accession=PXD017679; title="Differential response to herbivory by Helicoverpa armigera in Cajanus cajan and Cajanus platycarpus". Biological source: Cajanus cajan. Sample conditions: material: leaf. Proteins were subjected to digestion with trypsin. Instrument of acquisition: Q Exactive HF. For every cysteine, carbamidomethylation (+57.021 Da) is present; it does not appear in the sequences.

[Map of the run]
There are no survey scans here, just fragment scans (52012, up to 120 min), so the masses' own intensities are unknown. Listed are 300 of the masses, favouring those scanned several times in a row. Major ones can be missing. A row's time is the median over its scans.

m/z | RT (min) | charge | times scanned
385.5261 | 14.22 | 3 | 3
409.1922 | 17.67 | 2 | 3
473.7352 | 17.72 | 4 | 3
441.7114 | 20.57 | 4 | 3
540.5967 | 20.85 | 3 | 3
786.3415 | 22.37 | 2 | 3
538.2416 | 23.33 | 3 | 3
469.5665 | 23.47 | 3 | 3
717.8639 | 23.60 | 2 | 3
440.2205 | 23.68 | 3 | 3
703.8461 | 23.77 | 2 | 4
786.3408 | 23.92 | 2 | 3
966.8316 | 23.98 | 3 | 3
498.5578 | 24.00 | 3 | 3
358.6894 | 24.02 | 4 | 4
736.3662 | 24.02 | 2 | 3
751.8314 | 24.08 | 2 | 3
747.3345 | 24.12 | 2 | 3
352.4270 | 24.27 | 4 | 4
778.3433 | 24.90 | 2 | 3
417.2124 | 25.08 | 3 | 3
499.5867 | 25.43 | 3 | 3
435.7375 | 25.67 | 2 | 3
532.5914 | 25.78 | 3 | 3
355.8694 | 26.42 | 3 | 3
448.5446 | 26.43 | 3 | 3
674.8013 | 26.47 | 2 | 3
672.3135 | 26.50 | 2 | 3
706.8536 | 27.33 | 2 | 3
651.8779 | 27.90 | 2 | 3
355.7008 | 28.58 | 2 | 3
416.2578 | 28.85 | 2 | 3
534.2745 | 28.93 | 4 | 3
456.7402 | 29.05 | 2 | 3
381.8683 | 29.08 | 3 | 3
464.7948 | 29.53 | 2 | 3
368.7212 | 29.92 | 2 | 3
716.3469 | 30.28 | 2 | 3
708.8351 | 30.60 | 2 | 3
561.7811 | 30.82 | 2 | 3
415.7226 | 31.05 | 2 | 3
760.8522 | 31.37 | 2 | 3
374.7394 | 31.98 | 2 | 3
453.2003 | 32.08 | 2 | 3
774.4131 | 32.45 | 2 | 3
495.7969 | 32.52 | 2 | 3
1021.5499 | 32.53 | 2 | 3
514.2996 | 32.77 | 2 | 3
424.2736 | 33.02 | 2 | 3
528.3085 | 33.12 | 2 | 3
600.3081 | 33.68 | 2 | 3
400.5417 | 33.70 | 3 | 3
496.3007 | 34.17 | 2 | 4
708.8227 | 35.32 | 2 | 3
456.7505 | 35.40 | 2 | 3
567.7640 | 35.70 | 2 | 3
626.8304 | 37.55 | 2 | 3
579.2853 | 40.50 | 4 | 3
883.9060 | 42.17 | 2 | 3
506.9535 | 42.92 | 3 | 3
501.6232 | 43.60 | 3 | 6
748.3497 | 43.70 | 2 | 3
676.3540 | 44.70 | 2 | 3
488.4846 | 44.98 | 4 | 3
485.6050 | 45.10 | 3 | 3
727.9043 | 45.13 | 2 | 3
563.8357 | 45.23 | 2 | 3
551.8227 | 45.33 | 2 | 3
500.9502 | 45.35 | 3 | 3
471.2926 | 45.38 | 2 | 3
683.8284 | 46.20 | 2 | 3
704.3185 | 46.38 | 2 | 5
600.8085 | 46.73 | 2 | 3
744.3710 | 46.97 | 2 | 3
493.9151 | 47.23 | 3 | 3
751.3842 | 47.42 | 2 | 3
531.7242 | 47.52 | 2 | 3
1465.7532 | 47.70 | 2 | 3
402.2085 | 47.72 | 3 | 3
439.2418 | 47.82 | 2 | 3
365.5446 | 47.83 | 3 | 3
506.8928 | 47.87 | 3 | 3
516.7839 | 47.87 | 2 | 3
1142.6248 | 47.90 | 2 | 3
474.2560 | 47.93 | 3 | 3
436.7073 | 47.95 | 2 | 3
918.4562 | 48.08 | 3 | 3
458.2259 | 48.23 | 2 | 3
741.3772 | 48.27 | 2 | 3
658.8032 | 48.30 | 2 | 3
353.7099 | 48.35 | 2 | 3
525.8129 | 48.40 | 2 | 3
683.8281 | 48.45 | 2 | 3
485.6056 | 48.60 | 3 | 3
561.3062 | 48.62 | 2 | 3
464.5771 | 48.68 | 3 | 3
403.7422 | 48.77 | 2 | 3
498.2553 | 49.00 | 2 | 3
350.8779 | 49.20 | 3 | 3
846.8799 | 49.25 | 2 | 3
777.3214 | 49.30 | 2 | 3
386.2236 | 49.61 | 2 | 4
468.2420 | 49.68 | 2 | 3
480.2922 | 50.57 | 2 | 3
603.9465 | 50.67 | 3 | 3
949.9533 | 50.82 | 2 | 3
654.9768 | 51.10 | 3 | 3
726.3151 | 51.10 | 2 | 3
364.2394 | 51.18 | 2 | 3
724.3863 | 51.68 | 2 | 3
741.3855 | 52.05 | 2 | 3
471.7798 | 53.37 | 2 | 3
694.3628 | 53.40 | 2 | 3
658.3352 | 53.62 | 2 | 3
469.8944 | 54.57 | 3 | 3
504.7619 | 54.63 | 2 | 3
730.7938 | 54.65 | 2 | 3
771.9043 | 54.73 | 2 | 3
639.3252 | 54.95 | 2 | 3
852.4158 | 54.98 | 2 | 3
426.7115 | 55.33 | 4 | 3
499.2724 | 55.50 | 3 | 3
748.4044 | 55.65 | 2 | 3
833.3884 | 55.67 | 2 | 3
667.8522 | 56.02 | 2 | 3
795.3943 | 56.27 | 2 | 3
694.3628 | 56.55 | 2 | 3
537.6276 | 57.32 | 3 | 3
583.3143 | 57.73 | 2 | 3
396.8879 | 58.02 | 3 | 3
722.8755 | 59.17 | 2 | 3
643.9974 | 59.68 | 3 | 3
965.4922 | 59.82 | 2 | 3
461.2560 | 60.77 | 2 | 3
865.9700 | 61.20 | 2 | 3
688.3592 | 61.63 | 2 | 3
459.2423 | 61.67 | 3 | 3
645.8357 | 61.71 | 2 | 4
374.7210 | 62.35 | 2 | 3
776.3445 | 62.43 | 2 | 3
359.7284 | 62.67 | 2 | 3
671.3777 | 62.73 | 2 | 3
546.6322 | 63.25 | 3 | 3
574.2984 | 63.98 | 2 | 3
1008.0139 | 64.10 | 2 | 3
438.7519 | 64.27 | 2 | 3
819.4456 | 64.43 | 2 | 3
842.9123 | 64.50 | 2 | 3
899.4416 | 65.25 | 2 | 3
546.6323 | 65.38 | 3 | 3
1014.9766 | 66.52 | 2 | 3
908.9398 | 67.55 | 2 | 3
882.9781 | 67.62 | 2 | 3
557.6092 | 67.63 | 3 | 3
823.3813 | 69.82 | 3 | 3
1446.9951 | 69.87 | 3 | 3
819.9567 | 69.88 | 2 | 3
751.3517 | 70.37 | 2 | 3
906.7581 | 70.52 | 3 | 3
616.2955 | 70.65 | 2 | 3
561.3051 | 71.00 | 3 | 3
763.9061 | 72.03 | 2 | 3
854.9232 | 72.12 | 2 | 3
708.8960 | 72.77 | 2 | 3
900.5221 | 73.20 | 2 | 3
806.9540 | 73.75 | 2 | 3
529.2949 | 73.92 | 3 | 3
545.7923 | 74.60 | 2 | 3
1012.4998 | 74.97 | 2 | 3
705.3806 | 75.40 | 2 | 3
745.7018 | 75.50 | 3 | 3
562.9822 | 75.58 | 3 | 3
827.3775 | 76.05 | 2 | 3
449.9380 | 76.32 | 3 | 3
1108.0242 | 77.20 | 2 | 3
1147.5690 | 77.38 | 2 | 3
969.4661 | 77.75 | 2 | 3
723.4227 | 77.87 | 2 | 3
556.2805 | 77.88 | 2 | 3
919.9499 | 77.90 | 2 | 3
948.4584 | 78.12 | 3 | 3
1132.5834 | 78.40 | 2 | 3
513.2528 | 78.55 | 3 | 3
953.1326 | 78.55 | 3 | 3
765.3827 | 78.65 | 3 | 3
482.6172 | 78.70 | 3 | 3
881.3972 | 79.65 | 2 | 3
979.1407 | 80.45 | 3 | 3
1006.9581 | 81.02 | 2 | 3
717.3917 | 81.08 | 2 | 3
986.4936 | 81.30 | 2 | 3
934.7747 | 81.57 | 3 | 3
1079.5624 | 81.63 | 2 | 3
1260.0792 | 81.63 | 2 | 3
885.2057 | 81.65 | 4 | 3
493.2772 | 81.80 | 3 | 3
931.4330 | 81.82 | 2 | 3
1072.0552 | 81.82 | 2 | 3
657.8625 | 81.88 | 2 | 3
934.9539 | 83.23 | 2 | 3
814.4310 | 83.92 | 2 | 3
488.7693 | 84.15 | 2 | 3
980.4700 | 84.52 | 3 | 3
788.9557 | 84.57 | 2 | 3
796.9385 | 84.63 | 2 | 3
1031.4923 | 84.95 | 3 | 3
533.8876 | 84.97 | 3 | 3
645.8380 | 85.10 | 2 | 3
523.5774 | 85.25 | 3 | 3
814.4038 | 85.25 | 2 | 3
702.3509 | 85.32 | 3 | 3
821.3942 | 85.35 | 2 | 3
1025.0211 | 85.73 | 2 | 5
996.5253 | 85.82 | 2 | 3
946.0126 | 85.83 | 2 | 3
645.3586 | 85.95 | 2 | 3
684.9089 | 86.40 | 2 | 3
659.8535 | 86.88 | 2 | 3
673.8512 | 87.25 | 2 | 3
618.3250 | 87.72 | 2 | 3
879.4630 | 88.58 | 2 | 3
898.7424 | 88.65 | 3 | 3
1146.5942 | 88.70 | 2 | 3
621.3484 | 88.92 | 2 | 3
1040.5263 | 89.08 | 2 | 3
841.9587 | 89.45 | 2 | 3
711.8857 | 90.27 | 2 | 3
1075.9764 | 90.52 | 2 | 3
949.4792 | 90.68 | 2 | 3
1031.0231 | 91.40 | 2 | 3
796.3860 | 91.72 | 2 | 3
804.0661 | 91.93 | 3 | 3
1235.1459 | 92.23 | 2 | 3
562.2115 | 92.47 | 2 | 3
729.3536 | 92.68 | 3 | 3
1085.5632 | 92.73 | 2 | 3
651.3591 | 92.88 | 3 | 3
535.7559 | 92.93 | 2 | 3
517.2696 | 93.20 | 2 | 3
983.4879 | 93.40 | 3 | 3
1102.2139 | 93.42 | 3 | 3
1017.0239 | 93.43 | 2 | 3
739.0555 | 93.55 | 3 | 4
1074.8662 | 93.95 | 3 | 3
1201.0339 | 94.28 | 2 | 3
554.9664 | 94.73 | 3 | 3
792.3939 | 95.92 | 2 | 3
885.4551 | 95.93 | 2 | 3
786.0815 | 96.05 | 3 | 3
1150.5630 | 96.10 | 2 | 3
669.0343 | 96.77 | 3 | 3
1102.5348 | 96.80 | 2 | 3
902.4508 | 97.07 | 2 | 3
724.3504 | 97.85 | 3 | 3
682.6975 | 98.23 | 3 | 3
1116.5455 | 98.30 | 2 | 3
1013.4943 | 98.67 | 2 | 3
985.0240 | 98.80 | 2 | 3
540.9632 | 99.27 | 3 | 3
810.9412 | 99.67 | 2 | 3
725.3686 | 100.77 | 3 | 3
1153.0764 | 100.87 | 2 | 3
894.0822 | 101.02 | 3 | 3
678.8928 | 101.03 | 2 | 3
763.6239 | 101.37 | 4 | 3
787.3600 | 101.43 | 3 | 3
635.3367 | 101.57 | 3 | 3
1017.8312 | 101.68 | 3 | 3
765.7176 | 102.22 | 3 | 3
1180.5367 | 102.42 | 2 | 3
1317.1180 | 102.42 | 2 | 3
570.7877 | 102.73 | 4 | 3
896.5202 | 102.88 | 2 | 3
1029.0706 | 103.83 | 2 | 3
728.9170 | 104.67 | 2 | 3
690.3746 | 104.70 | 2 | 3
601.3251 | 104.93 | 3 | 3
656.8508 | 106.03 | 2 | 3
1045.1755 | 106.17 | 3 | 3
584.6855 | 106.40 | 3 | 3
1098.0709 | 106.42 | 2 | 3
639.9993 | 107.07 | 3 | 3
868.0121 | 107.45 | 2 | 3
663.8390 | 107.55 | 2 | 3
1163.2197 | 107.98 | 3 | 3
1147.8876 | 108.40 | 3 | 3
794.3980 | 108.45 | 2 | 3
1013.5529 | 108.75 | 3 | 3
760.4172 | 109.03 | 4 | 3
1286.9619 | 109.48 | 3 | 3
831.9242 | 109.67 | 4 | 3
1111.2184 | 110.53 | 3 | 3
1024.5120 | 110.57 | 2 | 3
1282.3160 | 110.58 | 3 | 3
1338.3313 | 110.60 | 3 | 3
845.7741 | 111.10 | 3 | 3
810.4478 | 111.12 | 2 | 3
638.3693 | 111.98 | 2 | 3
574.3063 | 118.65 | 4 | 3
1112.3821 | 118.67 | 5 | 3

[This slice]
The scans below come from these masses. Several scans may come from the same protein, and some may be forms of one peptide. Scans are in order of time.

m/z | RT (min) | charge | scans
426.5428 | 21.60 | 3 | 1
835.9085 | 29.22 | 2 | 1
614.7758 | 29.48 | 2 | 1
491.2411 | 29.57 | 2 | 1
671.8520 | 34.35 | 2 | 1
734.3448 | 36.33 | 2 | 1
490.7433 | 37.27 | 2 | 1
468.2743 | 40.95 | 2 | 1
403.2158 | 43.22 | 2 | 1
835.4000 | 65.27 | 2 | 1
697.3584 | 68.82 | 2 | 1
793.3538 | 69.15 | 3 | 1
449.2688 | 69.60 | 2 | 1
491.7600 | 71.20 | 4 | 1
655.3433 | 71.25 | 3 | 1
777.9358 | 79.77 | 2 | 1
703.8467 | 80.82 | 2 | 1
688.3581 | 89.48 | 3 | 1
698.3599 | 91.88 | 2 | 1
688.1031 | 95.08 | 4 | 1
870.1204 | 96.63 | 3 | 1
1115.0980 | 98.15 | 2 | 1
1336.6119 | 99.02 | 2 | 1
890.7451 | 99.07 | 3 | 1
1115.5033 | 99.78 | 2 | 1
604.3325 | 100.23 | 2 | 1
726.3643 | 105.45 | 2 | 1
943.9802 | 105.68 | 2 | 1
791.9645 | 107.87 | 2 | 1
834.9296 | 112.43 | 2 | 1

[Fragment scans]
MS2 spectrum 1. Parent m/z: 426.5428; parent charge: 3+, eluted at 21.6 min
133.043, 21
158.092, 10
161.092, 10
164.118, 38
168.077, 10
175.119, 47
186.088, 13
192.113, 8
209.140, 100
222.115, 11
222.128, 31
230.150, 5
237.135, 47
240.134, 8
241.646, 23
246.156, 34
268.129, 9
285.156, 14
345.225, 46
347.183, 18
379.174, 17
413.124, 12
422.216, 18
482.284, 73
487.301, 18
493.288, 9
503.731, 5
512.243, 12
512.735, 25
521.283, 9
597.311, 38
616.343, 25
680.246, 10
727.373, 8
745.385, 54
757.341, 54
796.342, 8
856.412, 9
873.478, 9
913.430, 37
Explained peaks:
133.04 immonium C(cam)
158.09 y1-NH3
175.12 y1
186.09 int QG
209.14 a2
237.14 b2
241.65 y4++
246.16 y2
285.16 int VQG
345.23 y3
347.18 b3-H2O
379.17 y6++
413.12 int CDH
422.22 b4
482.28 y4
493.29 a5
512.24 y9-H2O++
512.74 y9-NH3++
521.28 b5
597.31 y5
757.34 y6
796.34 b7
856.41 y7
913.43 y8
Proposed sequence: HVQGVCDHVAR
Conf.: confident
Next best: none
Source protein: Kynurenine--oxoglutarate transaminase 1 (KK1_006887, A0A151U4J3)

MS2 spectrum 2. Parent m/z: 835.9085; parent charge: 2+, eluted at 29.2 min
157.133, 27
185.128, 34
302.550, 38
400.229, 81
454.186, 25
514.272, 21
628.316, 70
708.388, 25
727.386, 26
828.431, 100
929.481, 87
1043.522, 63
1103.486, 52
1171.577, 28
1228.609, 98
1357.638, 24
Explained peaks:
157.13 a2
185.13 b2
400.23 y3
514.27 y4
628.32 y5
727.39 y6
828.43 y7
929.48 y8
1043.52 y9
1171.58 y10
1228.61 y11
1357.64 y12
Proposed sequence: LAEEGQNTTVNNPQR
Conf.: confident
Next best: none
Source protein: Protein ROOT HAIR DEFECTIVE 3 homolog (KK1_000522, A0A151SHT7)

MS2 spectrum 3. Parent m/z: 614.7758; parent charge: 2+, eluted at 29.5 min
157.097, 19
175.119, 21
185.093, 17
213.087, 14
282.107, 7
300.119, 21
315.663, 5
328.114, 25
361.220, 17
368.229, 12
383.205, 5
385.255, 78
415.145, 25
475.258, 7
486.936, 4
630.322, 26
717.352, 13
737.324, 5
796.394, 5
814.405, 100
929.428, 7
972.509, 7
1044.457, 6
Explained peaks:
157.10 a2
175.12 y1
185.09 b2
213.09 int PD
282.11 b3-H2O
300.12 b3
315.66 y6++
328.11 int PDD
361.22 y3
415.15 b4
630.32 y6
717.35 y7
796.39 y8-H2O
814.41 y8
929.43 y9
1044.46 y10
Proposed sequence: SPDDPSPGDVSR
Conf.: confident
Next best: none
Source protein: Receptor-like serine/threonine-protein kinase (KK1_033886, A0A151RPX7)

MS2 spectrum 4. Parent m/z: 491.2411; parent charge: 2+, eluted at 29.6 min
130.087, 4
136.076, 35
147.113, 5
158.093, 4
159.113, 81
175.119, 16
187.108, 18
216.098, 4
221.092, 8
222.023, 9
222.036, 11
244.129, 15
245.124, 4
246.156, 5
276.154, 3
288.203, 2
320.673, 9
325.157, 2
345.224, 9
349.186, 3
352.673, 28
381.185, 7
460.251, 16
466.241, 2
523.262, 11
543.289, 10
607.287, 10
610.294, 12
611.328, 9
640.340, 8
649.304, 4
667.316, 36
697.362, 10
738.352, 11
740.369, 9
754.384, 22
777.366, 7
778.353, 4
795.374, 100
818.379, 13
Explained peaks:
158.09 y1-NH3
159.11 a2
175.12 y1
187.11 b2
216.10 int AGS
244.13 b3
245.12 y2-NH3
325.16 y7-H2O++
466.24 y4
523.26 y5
610.29 y6
649.30 y7-H2O
667.32 y7
738.35 y8
777.37 y9-H2O
778.35 y9-NH3
795.37 y9
Proposed sequence: SVGAGSGGFSR
Conf.: confident
Next best: none
Source protein: Alpha-glucosidase 2 (KK1_032309, A0A151RUB9)
Looks chimeric with: YGGPM(ox)DVAR, 2+, precursor 491.23. Ions: b2 221.09, y2 246.16, y3 345.22, y4 460.25, y5 607.29, y8 818.38

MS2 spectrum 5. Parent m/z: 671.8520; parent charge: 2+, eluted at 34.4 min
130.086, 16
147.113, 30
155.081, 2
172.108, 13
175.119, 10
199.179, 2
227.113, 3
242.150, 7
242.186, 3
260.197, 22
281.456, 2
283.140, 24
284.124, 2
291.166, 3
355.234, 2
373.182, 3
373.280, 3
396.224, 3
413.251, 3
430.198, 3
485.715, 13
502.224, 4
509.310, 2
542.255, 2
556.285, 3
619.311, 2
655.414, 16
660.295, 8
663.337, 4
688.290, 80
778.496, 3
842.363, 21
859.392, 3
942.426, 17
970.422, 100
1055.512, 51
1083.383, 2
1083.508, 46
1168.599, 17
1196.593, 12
Explained peaks:
130.09 y1-NH3
147.11 y1
155.08 int PG
227.11 b2-NH3
242.15 int QI
242.19 y2-H2O
260.20 y2
283.14 int PGQ
284.12 int GEP
355.23 int QII
373.18 b3
373.28 y3
396.22 int PGQI
485.72 b9++
502.22 b4
509.31 int PGQII
542.26 b10++
655.41 y6
660.30 a6
663.34 precursor-NH3++
688.29 b6
842.36 b8
942.43 a9
970.42 b9
1055.51 a10
1083.51 b10
1168.60 a11
1196.59 b11
Proposed sequence: SREEGEPGQIIK
Conf.: confident
Next best: none
Source protein: KOW domain-containing protein (KK1_031281, A0A151RX49)

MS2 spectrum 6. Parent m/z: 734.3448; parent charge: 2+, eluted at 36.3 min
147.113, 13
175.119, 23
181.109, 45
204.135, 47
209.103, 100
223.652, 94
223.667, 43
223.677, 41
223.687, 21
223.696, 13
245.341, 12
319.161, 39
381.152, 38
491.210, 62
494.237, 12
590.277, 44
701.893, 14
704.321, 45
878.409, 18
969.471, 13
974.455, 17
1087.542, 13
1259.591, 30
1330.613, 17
Explained peaks:
147.11 y1
181.11 a2
204.14 y2
209.10 b2
319.16 y3
381.15 b4
491.21 y5
494.24 b5
590.28 y6
704.32 y7
878.41 b9
974.46 y10
1087.54 y11
1259.59 y13
1330.61 y14
Proposed sequence: HAGDLGNVNVGDDGK
Conf.: confident
Next best: none
Source protein: superoxide dismutase (KK1_048864, A0A151UDT1)

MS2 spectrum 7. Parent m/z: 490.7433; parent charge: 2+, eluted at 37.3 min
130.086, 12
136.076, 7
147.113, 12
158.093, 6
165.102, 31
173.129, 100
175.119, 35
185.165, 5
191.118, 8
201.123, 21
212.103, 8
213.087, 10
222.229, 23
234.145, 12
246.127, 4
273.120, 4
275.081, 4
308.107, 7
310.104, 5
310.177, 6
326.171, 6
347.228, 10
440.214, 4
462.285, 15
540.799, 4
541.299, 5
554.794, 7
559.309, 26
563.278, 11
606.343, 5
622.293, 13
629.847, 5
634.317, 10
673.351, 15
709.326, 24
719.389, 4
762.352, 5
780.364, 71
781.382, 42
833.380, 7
Explained peaks:
158.09 y1-NH3
173.13 a2
175.12 y1
201.12 b2
622.29 y5
709.33 y6
762.35 y7-H2O
780.36 y7
Proposed sequence: SIASGNFER
Conf.: probable
Next best: none
Source protein: glucan endo-1,3-beta-D-glucosidase (KK1_015099, A0A151SY13)

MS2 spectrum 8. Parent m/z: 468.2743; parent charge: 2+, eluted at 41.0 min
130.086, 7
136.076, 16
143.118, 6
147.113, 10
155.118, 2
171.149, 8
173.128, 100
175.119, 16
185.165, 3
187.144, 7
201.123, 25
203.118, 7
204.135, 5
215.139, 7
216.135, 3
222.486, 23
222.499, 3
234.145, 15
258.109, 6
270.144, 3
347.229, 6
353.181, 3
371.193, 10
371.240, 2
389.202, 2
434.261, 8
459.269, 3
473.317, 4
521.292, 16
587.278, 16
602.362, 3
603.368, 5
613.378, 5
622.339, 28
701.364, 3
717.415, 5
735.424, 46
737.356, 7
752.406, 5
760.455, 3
Explained peaks:
130.09 y1-NH3
147.11 y1
173.13 a2
187.14 int IT-CO
201.12 b2
215.14 int IT
216.14 y2-H2O
234.15 y2
347.23 y3
389.20 int ITSS
434.26 y4
459.27 precursor-H2O++
521.29 y5
622.34 y6
717.42 y7-H2O
735.42 y7
Proposed sequence: TVITSSLSK
Conf.: confident
Next best: none
Source protein: Kynurenine--oxoglutarate transaminase 1 (KK1_006887, A0A151U4J3)

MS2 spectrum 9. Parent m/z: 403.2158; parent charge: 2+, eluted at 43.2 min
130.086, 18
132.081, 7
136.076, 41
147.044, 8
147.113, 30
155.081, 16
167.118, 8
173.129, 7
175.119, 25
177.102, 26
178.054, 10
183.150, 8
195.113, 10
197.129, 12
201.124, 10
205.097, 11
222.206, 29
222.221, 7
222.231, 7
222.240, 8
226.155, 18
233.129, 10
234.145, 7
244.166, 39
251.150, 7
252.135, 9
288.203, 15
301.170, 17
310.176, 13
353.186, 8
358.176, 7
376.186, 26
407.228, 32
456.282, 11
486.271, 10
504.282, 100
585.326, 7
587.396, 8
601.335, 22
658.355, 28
Explained peaks:
130.09 y1-NH3
136.08 immonium Y
147.11 y1
155.08 int GP
167.12 int PP-CO
177.10 a2
195.11 int PP
205.10 b2
252.14 int GPP
301.17 y5++
310.18 y2
358.18 int PPY
407.23 y3
486.27 y4-H2O
504.28 y4
601.34 y5
658.36 y6
Proposed sequence: FGPPPYK
Conf.: confident
Next best: none
Source protein: Dipeptidyl peptidase 8 (KK1_030307, A0A151RZQ1)

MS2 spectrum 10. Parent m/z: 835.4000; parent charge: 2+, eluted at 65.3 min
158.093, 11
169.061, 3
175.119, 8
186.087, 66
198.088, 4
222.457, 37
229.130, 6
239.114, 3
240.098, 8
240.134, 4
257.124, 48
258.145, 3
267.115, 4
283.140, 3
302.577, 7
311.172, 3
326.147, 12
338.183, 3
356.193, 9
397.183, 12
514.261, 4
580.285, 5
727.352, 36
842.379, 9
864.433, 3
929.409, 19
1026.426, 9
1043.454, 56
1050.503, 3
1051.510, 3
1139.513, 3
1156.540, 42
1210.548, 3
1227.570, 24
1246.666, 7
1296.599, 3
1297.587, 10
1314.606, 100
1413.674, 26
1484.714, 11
Explained peaks:
158.09 a2
169.06 b2-NH3
175.12 y1
186.09 b2
229.13 a3
239.11 b3-H2O
240.10 b3-NH3
240.13 int AVS-H2O
257.12 b3
258.15 int AVS
338.18 y2
356.19 b4
514.26 b6
580.29 y4
727.35 y5
842.38 y6
929.41 y7
1026.43 y8-NH3
1043.45 y8
1139.51 y9-NH3
1156.54 y9
1210.55 y10-NH3
1227.57 y10
1296.60 y11-H2O
1297.59 y11-NH3
1314.61 y11
1413.67 y12
1484.71 y13
Proposed sequence: NAAVSAINSDFNQYR
Conf.: confident
Next best: none
Source protein: Kynurenine--oxoglutarate transaminase 1 (KK1_006887, A0A151U4J3)

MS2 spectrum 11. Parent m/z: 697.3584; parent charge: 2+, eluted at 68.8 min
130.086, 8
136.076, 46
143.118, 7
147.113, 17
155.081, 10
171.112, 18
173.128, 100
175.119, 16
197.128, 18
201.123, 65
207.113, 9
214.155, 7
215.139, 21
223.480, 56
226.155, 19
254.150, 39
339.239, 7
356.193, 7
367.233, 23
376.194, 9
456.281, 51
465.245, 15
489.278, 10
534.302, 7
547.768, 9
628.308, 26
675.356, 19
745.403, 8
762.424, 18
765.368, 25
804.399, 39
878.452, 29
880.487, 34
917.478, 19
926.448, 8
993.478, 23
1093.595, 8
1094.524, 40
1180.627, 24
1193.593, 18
Explained peaks:
130.09 y1-NH3
136.08 immonium Y
147.11 y1
173.13 a2
201.12 b2
465.25 y4
547.77 y9++
628.31 y5
765.37 y6
878.45 y7
993.48 y8
1094.52 y9
1193.59 y10
Proposed sequence: SLVTDLHYNGFK
Conf.: confident
Next best: none
Source protein: Alpha-glucosidase 2 (KK1_032309, A0A151RUB9)
Looks chimeric with: SDDCIEWLNSR, 2+, precursor 697.80. Ions: y1 175.12, y3 376.19, y4 489.28, y5 675.36, y6 804.40, y7 917.48

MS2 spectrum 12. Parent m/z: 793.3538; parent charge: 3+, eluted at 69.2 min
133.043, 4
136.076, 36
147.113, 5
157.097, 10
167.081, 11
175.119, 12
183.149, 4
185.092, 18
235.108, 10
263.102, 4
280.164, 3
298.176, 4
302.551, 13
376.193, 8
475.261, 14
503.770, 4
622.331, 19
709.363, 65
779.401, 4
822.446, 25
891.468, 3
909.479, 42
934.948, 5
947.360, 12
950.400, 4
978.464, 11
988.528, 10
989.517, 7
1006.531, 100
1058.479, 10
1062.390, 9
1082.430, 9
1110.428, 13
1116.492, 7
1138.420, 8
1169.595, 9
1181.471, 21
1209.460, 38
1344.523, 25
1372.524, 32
Explained peaks:
133.04 immonium C(cam)
136.08 immonium Y
157.10 int PS-CO
167.08 int PS-H2O
175.12 y1
185.09 int PS
235.11 a2
263.10 b2
280.16 int PSI-H2O
298.18 int PSI
376.19 y3
475.26 y4
503.77 y9++
622.33 y5
709.36 y6
822.45 y7
891.47 y8-H2O
909.48 y8
934.95 y17++
978.46 y18++
988.53 y9-H2O
1006.53 y9
1058.48 y19++
1110.43 a10
1138.42 b10
1169.60 y10
1181.47 a11
1209.46 b11
1344.52 a12
1372.52 b12
Proposed sequence: FDCSGNDRDAAYPSISFVNSR
Conf.: confident
Next best: none
Source protein: Alpha-glucosidase 2 (KK1_032309, A0A151RUB9)

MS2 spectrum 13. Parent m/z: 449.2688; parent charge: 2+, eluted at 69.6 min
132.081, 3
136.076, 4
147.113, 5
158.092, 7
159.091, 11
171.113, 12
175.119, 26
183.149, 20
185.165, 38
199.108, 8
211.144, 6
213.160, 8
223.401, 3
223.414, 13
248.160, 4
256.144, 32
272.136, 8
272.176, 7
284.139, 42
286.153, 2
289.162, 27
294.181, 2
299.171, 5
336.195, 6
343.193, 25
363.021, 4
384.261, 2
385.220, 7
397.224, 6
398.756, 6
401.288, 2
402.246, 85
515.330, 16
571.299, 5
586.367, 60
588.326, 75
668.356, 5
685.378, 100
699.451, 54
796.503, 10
Explained peaks:
158.09 y1-NH3
159.09 immonium W
171.11 int IG
175.12 y1
185.17 a2
213.16 b2
256.14 int PW-CO
272.14 y3-NH3
284.14 int PW
286.15 y5-NH3++
289.16 y3
343.19 y6++
385.22 y4-NH3
397.22 int PWI
402.25 y4
571.30 y5-NH3
588.33 y5
668.36 y6-NH3
685.38 y6
Proposed sequence: IVPWIGGR
Conf.: confident
Next best: none
Source protein: Alpha-glucosidase 2 (KK1_032309, A0A151RUB9)

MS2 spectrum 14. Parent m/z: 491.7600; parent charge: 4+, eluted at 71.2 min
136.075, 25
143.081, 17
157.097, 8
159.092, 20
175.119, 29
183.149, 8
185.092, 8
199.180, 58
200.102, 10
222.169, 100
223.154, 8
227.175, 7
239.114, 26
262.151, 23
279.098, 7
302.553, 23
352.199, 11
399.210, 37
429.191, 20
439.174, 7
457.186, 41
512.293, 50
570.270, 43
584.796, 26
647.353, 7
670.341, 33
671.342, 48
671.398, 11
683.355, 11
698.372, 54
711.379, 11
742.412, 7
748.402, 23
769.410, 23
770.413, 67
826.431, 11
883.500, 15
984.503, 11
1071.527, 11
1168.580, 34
Explained peaks:
159.09 immonium W
175.12 y1
199.18 a2
227.18 b2
262.15 y2
352.20 int THI
399.21 y3
457.19 int SMTH
512.29 y4
584.80 y10++
683.36 b6
698.37 y5
826.43 y6
984.50 y8
1071.53 y9
1168.58 y10
Proposed sequence: IISMTHIPSGTQWLHSR
Conf.: confident
Next best: none
Source protein: Alpha-glucosidase 2 (KK1_032309, A0A151RUB9)

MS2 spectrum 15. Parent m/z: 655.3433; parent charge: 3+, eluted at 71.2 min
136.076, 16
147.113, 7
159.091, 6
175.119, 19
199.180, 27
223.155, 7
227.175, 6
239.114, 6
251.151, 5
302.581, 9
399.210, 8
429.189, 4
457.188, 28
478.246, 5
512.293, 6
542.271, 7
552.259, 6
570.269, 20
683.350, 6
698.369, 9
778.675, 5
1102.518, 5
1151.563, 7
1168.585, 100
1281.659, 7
The same neutral mass as scan 14, at another charge and at about the same time. Recurring here: scan 14's b2, b6, y1, y3, y4, y5 and y10.
Explained peaks:
159.09 immonium W
175.12 y1
199.18 a2
223.16 int HI-CO
227.18 b2
239.11 int TH
251.15 int HI
399.21 y3
457.19 int SMTH
512.29 y4
683.35 b6
698.37 y5
1151.56 y10-NH3
1168.59 y10
1281.66 y11
Proposed sequence: IISMTHIPSGTQWLHSR
Conf.: probable
Next best: none
Source protein: Alpha-glucosidase 2 (KK1_032309, A0A151RUB9)

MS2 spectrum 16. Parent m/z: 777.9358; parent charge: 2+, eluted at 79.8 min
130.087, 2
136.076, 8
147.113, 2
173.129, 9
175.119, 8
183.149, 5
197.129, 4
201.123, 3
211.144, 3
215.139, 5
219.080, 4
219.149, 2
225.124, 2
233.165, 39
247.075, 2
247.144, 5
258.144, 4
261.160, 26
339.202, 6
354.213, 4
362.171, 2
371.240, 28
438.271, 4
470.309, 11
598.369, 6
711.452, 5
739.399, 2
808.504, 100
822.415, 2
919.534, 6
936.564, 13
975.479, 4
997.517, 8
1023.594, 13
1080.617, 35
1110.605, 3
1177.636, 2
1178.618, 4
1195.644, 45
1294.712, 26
Explained peaks:
175.12 y1
183.15 int PL-CO
197.13 int VP
211.14 int PL
219.15 int FV-CO
233.17 a2
247.14 int FV
261.16 b2
339.20 int QPL
354.21 y3-NH3
362.17 int FVD
371.24 y3
438.27 int PLQV
470.31 y4
598.37 y5
711.45 y6
808.50 y7
919.53 y8-NH3
936.56 y8
1023.59 y9
1080.62 y10
1177.64 y11-H2O
1178.62 y11-NH3
1195.64 y11
1294.71 y12
Proposed sequence: LFVDGSQPLQVPVR
Conf.: confident
Next best: none
Source protein: Dipeptidyl peptidase 8 (KK1_030307, A0A151RZQ1)

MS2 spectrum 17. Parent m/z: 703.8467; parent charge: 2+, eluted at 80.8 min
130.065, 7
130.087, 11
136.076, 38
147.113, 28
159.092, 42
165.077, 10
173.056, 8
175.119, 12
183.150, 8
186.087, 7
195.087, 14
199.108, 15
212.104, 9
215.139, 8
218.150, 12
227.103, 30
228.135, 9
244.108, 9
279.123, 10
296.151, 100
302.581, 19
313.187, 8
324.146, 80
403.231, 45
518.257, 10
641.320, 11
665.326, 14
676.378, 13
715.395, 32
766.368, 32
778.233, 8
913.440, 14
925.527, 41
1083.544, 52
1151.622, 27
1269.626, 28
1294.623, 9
Explained peaks:
130.09 y1-NH3
147.11 y1
159.09 immonium W
173.06 int DG
186.09 int GQ
218.15 y2
244.11 int WG
296.15 a2
324.15 b2
403.23 y4
518.26 y5
641.32 b5
665.33 y6
766.37 y7
913.44 y8
1083.54 y10
1269.63 y11
Proposed sequence: HWGLFTFDGQAK
Conf.: confident
Next best: none
Source protein: glucan endo-1,3-beta-D-glucosidase (KK1_015099, A0A151SY13)

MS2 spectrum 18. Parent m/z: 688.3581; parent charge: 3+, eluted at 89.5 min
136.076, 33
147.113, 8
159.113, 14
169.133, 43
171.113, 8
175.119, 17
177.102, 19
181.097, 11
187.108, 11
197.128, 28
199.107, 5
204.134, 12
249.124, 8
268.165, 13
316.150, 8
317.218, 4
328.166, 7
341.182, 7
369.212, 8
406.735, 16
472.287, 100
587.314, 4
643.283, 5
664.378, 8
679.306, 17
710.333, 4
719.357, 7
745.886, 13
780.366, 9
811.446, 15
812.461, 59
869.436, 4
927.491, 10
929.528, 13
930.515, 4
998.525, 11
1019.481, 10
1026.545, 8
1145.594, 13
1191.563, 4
Explained peaks:
169.13 int PV-CO
171.11 int VA
175.12 y1
177.10 a2
181.10 int TP-H2O
197.13 int PV
199.11 int TP
249.12 int TF
268.17 int PVA
341.18 int DPK
369.21 int PVAT
406.74 y7++
472.29 y4
587.31 y5
679.31 int PTFFAD
745.89 y13++
812.46 y7
927.49 y8
998.53 y9
1145.59 y10
Proposed sequence: GFPVATPTFFADPKDPSLR
Conf.: probable
Next best: none
Source protein: Alpha-glucosidase 2 (KK1_032309, A0A151RUB9)

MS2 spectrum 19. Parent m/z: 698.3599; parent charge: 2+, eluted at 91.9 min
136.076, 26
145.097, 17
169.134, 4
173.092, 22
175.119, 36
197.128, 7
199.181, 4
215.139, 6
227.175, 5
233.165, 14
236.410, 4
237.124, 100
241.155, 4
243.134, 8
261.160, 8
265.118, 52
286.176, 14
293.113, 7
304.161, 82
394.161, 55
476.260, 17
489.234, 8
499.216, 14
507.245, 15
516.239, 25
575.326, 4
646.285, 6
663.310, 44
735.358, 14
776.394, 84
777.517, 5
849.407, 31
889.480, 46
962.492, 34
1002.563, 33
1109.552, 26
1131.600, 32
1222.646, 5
Explained peaks:
136.08 immonium Y
175.12 y1
199.18 int LI-CO
215.14 int EL-CO
227.18 int LI
233.17 int IF-CO
237.12 a2
243.13 int EL
261.16 int IF
265.12 b2
293.11 int YE
304.16 y2
394.16 b3
489.23 b4-H2O
499.22 y4-NH3
507.25 b4
516.24 y4
646.29 y5-NH3
663.31 y5
776.39 y6
889.48 y7
1002.56 y8
1131.60 y9
Proposed sequence: TYELIIFPDER
Conf.: confident
Next best: none
Source protein: Dipeptidyl peptidase 8 (KK1_030307, A0A151RZQ1)

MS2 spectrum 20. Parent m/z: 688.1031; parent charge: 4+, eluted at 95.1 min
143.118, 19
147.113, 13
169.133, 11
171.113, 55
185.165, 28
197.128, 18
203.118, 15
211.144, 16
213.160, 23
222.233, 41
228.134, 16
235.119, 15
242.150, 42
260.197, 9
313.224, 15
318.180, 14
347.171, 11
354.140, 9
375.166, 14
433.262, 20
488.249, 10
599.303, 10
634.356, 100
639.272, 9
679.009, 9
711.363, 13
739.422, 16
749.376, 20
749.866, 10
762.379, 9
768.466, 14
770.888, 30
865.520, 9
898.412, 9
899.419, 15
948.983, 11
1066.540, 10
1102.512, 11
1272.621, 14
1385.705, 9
Explained peaks:
143.12 a2
147.11 y1
171.11 b2
228.13 int GAV
235.12 int PH
242.15 b3
260.20 y2
318.18 int AVF
354.14 int DTH
375.17 int PGGY
488.25 int PGGYL
599.30 y11-H2O++
634.36 y6
749.38 y7
948.98 y18++
1102.51 y10
1272.62 y12
1385.71 y13
Proposed sequence: LGAVFMPHGLGHFLGIDTHDPGGYLK
Conf.: probable
Next best: none
Source protein: Xaa-Pro dipeptidase (KK1_023868, A0A151TKF5)

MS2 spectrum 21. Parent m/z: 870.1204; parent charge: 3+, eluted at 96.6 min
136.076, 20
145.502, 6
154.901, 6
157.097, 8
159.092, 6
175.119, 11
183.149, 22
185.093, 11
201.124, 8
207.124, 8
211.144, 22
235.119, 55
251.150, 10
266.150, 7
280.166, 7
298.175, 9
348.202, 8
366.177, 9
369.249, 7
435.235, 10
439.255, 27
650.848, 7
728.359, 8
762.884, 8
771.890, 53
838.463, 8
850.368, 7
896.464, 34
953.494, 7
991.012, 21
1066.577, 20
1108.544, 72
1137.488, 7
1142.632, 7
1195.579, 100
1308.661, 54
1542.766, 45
Explained peaks:
136.08 immonium Y
157.10 int PS-CO
175.12 y1
183.15 a2
185.09 int PS
201.12 int LS
207.12 int PH-CO
211.14 b2
235.12 int PH
251.15 int HL
280.17 b3-H2O
298.18 b3
348.20 int PHL
435.24 int PHLS
439.26 int PIID
650.85 b13++
762.88 y14-H2O++
771.89 y14++
838.46 b9
896.46 y8
991.01 y18++
1066.58 b11
1108.54 y10
1195.58 y11
1308.66 y12
1542.77 y14
Proposed sequence: LPSVSGSPIIDPHLSPDGSMLAYVR
Conf.: probable
Next best: none
Source protein: Dipeptidyl peptidase 8 (KK1_030307, A0A151RZQ1)

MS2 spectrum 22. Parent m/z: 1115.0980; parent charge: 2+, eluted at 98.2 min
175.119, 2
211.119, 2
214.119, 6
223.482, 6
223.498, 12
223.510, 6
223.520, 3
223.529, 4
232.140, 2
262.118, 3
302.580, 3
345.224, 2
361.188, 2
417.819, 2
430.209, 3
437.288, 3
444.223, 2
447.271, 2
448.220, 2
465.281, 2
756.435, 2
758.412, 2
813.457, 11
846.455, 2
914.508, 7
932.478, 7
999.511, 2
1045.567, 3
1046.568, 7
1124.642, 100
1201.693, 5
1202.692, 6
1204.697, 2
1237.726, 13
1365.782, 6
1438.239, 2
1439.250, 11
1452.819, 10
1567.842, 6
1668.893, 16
Explained peaks:
175.12 y1
214.12 b2
232.14 y2
262.12 int NF
345.22 y3
361.19 b3
430.21 b4-H2O
448.22 b4
756.44 y7
813.46 y8
914.51 y9
1124.64 y11
1237.73 y12
1365.78 y13
1452.82 y14
1567.84 y15
1668.89 y16
Proposed sequence: VNFSITDSQIPLTGPNSIIGR
Conf.: confident
Next best: none
Source protein: superoxide dismutase (KK1_048864, A0A151UDT1)

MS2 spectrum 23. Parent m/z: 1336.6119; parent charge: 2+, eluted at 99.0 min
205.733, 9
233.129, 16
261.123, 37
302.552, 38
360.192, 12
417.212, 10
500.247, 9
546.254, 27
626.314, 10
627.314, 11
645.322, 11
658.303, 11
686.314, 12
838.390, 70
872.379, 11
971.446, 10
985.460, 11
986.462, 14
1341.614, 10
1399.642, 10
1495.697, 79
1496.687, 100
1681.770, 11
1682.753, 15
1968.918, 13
Explained peaks:
360.19 int PYV
417.21 int PYVG
546.25 int PYVGE
626.31 y5
627.31 y5 M+1
645.32 int PYVGEV
658.30 int PGPCVF
686.31 b7-H2O
838.39 y7
872.38 b9-H2O
971.45 b10-H2O
985.46 y8
986.46 y8 M+1
1341.61 y11
1495.70 y13
1681.77 y14
Proposed sequence: ADGTPYVGEVWPGPCVFPDYTQSK at M+2
Conf.: probable
Next best: none
Source protein: Alpha-glucosidase 2 (KK1_032309, A0A151RUB9)

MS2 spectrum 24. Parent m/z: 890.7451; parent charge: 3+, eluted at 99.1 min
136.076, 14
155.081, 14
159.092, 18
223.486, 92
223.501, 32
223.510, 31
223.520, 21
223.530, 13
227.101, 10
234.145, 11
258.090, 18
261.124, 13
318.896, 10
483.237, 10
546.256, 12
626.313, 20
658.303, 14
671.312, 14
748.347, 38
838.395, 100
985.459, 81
Explained peaks:
136.08 immonium Y
155.08 int PG
159.09 immonium W
234.15 y2
258.09 int PC
261.12 int PY
546.26 int PYVGE
626.31 y5
658.30 int PGPCVF
671.31 y11++
748.35 y13++
838.40 y7
985.46 y8
Proposed sequence: ADGTPYVGEVWPGPCVFPDYTQSK
Conf.: probable
Next best: none
Source protein: Alpha-glucosidase 2 (KK1_032309, A0A151RUB9)

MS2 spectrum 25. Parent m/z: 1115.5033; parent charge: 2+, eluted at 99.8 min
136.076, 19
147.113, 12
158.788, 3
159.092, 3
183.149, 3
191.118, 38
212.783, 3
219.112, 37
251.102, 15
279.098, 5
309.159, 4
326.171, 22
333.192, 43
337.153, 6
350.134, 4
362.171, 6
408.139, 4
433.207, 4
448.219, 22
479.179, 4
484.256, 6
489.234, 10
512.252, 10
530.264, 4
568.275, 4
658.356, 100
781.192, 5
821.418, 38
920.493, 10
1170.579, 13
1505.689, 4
Explained peaks:
136.08 immonium Y
147.11 y1
159.09 immonium W
191.12 a2
219.11 b2
251.10 int YS
279.10 int DY
326.17 int PID
333.19 y2
362.17 int FVD
408.14 int DYE
433.21 b4
448.22 y3
489.23 int YPID
512.25 int PIDW
658.36 y5
821.42 y6
920.49 y7
1170.58 y9
1505.69 y12
Proposed sequence: AFVDYEDGYSYVYPIDWK
Conf.: confident
Next best: none
Source protein: PsbP C-terminal domain-containing protein (KK1_008165, A0A151U825)

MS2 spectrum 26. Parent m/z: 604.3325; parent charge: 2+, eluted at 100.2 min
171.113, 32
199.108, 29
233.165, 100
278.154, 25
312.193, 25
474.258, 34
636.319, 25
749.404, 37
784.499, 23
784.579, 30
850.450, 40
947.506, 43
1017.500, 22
Explained peaks:
171.11 int PT-CO
199.11 int PT
233.17 a2
278.15 y2
312.19 int LPT
474.26 y8++
636.32 y5
749.40 y6
850.45 y7
947.51 y8
Proposed sequence: FLPTIMNIMK
Conf.: confident
Next best: none
Source protein: Protein ROOT HAIR DEFECTIVE 3 homolog (KK1_000522, A0A151SHT7)

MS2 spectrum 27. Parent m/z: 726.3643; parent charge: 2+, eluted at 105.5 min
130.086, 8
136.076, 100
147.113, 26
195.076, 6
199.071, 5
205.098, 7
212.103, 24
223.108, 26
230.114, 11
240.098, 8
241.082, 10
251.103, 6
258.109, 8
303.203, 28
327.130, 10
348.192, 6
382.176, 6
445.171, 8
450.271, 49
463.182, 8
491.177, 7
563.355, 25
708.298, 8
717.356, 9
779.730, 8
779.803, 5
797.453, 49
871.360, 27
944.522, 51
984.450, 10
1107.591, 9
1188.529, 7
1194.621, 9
Explained peaks:
130.09 y1-NH3
136.08 immonium Y
147.11 y1
205.10 int FG
223.11 int SY-CO
230.11 a2
240.10 b2-H2O
241.08 b2-NH3
251.10 int SY
258.11 b2
303.20 y3
327.13 b3-H2O
348.19 int AYL
382.18 int YFA
450.27 y4
491.18 b4-NH3
563.36 y5
708.30 b6-H2O
717.36 precursor-H2O++
797.45 y7
871.36 b7-H2O
944.52 y8
984.45 b8-H2O
1107.59 y9
1188.53 b10-H2O
1194.62 y10
Proposed sequence: QESYFAYLFGVK
Conf.: confident
Next best: none
Source protein: Xaa-Pro dipeptidase (KK1_023868, A0A151TKF5)

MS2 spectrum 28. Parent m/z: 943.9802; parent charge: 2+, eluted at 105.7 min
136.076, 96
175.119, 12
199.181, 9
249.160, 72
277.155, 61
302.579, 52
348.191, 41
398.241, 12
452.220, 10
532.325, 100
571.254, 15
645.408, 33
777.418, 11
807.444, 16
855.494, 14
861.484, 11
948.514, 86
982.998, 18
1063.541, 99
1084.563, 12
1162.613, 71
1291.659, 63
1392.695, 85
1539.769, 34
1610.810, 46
Explained peaks:
136.08 immonium Y
175.12 y1
249.16 a2
277.16 b2
348.19 b3
532.33 y4
645.41 y5
861.48 y7
948.51 y8
1063.54 y9
1162.61 y10
1291.66 y11
1392.70 y12
1539.77 y13
1610.81 y14
Proposed sequence: YIAFTEVDSSEIPLFR
Conf.: confident
Next best: none
Source protein: Dipeptidyl peptidase 8 (KK1_030307, A0A151RZQ1)

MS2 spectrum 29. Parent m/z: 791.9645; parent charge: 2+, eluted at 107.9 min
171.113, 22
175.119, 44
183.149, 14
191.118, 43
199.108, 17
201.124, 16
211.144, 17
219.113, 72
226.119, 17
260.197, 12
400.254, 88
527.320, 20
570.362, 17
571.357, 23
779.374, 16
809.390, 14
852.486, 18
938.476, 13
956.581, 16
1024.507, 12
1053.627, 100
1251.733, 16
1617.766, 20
Explained peaks:
171.11 int LG
183.15 int LP-CO
191.12 a2
199.11 int PT
211.14 int LP
219.11 b2
400.25 y4
527.32 y11++
570.36 y6
956.58 y10
1053.63 y11
1251.73 y13
Proposed sequence: FALPTPSSVLGLPVGK
Conf.: probable
Next best: none
Source protein: cytochrome-b5 reductase (KK1_026515, A0A151SA50)

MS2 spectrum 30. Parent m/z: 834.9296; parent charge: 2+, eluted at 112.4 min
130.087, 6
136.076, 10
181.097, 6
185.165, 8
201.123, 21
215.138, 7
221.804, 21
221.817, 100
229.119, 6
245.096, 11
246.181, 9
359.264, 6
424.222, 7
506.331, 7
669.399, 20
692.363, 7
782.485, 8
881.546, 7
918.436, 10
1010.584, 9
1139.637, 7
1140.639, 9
Explained peaks:
130.09 y1-NH3
136.08 immonium Y
201.12 a2
229.12 b2
245.10 int PM(ox)
246.18 y2
359.26 y3
424.22 int IYF
506.33 y4
669.40 y5
692.36 y11++
782.49 y6
881.55 y7
1010.58 y8
1139.64 y9
1140.64 y9 M+1
Proposed sequence: DLGPM(ox)EEVIYFLVK
Conf.: confident
Next best: none
Source protein: PsbP C-terminal domain-containing protein (KK1_008165, A0A151U825)

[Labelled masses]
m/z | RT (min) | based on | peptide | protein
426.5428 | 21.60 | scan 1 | HVQGVCDHVAR | Kynurenine--oxoglutarate transaminase 1 (A0A151U4J3)
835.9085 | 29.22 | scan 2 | LAEEGQNTTVNNPQR | Protein ROOT HAIR DEFECTIVE 3 homolog (A0A151SHT7)
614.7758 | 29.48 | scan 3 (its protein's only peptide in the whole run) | SPDDPSPGDVSR | Receptor-like serine/threonine-protein kinase (A0A151RPX7) (rests on one peptide)
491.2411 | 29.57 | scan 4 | SVGAGSGGFSR | Alpha-glucosidase 2 (A0A151RUB9)
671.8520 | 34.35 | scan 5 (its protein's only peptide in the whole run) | SREEGEPGQIIK | KOW domain-containing protein (A0A151RX49) (rests on one peptide)
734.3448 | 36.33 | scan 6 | HAGDLGNVNVGDDGK | superoxide dismutase (A0A151UDT1)
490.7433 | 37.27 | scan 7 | SIASGNFER | glucan endo-1,3-beta-D-glucosidase (A0A151SY13)
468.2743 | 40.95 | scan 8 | TVITSSLSK | Kynurenine--oxoglutarate transaminase 1 (A0A151U4J3)
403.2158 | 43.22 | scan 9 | FGPPPYK | Dipeptidyl peptidase 8 (A0A151RZQ1)
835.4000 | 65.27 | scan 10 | NAAVSAINSDFNQYR | Kynurenine--oxoglutarate transaminase 1 (A0A151U4J3)
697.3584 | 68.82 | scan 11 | SLVTDLHYNGFK | Alpha-glucosidase 2 (A0A151RUB9)
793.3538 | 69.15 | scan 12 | FDCSGNDRDAAYPSISFVNSR | Alpha-glucosidase 2 (A0A151RUB9)
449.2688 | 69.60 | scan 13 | IVPWIGGR | Alpha-glucosidase 2 (A0A151RUB9)
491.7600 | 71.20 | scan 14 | IISMTHIPSGTQWLHSR | Alpha-glucosidase 2 (A0A151RUB9)
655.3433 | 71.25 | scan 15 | IISMTHIPSGTQWLHSR | Alpha-glucosidase 2 (A0A151RUB9)
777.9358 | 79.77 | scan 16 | LFVDGSQPLQVPVR | Dipeptidyl peptidase 8 (A0A151RZQ1)
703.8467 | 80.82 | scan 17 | HWGLFTFDGQAK | glucan endo-1,3-beta-D-glucosidase (A0A151SY13)
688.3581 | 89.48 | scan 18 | GFPVATPTFFADPKDPSLR | Alpha-glucosidase 2 (A0A151RUB9)
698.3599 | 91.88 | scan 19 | TYELIIFPDER | Dipeptidyl peptidase 8 (A0A151RZQ1)
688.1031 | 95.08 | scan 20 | LGAVFMPHGLGHFLGIDTHDPGGYLK | Xaa-Pro dipeptidase (A0A151TKF5)
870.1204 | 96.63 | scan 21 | LPSVSGSPIIDPHLSPDGSMLAYVR | Dipeptidyl peptidase 8 (A0A151RZQ1)
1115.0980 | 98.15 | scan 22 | VNFSITDSQIPLTGPNSIIGR | superoxide dismutase (A0A151UDT1)
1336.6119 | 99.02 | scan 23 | ADGTPYVGEVWPGPCVFPDYTQSK at M+2 | Alpha-glucosidase 2 (A0A151RUB9)
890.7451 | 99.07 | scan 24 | ADGTPYVGEVWPGPCVFPDYTQSK | Alpha-glucosidase 2 (A0A151RUB9)
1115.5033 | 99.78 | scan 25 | AFVDYEDGYSYVYPIDWK | PsbP C-terminal domain-containing protein (A0A151U825)
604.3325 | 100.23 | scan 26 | FLPTIMNIMK | Protein ROOT HAIR DEFECTIVE 3 homolog (A0A151SHT7)
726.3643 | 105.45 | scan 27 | QESYFAYLFGVK | Xaa-Pro dipeptidase (A0A151TKF5)
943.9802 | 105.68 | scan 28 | YIAFTEVDSSEIPLFR | Dipeptidyl peptidase 8 (A0A151RZQ1)
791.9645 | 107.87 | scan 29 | FALPTPSSVLGLPVGK | cytochrome-b5 reductase (A0A151SA50)
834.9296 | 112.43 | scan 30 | DLGPM(ox)EEVIYFLVK | PsbP C-terminal domain-containing protein (A0A151U825)

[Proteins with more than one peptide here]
- Scans 1, 8 and 10: 3 peptides of Kynurenine--oxoglutarate transaminase 1 (KK1_006887, A0A151U4J3). These scans cover residues 47-72 and 222-230 of its 676 residues.
- Scans 2 and 26: 2 peptides of Protein ROOT HAIR DEFECTIVE 3 homolog (KK1_000522, A0A151SHT7). These scans cover residues 719-728 and 730-744 of its 782 residues.
- Scans 4, 11, 12, 13, 14, 15, 18, 23 and 24: 7 peptides of Alpha-glucosidase 2 (KK1_032309, A0A151RUB9). These scans cover residues 47-67, 270-281, 312-335, 543-561, 783-807 and 882-892 of its 1004 residues.
- Scans 6 and 22: 2 peptides of superoxide dismutase (KK1_048864, A0A151UDT1). These scans cover residues 79-114 of its 150 residues.
- Scans 7 and 17: 2 peptides of glucan endo-1,3-beta-D-glucosidase (KK1_015099, A0A151SY13). These scans cover residues 324-344 of its 486 residues.
- Scans 9, 16, 19, 21 and 28: 5 peptides of Dipeptidyl peptidase 8 (KK1_030307, A0A151RZQ1). These scans cover residues 142-166, 219-234, 426-439, 528-534 and 721-731 of its 755 residues.
- Scans 20 and 27: 2 peptides of Xaa-Pro dipeptidase (KK1_023868, A0A151TKF5). These scans cover residues 64-75 and 341-366 of its 468 residues.
- Scans 25 and 30: 2 peptides of PsbP C-terminal domain-containing protein (KK1_008165, A0A151U825). These scans cover residues 86-103 and 138-151 of its 234 residues.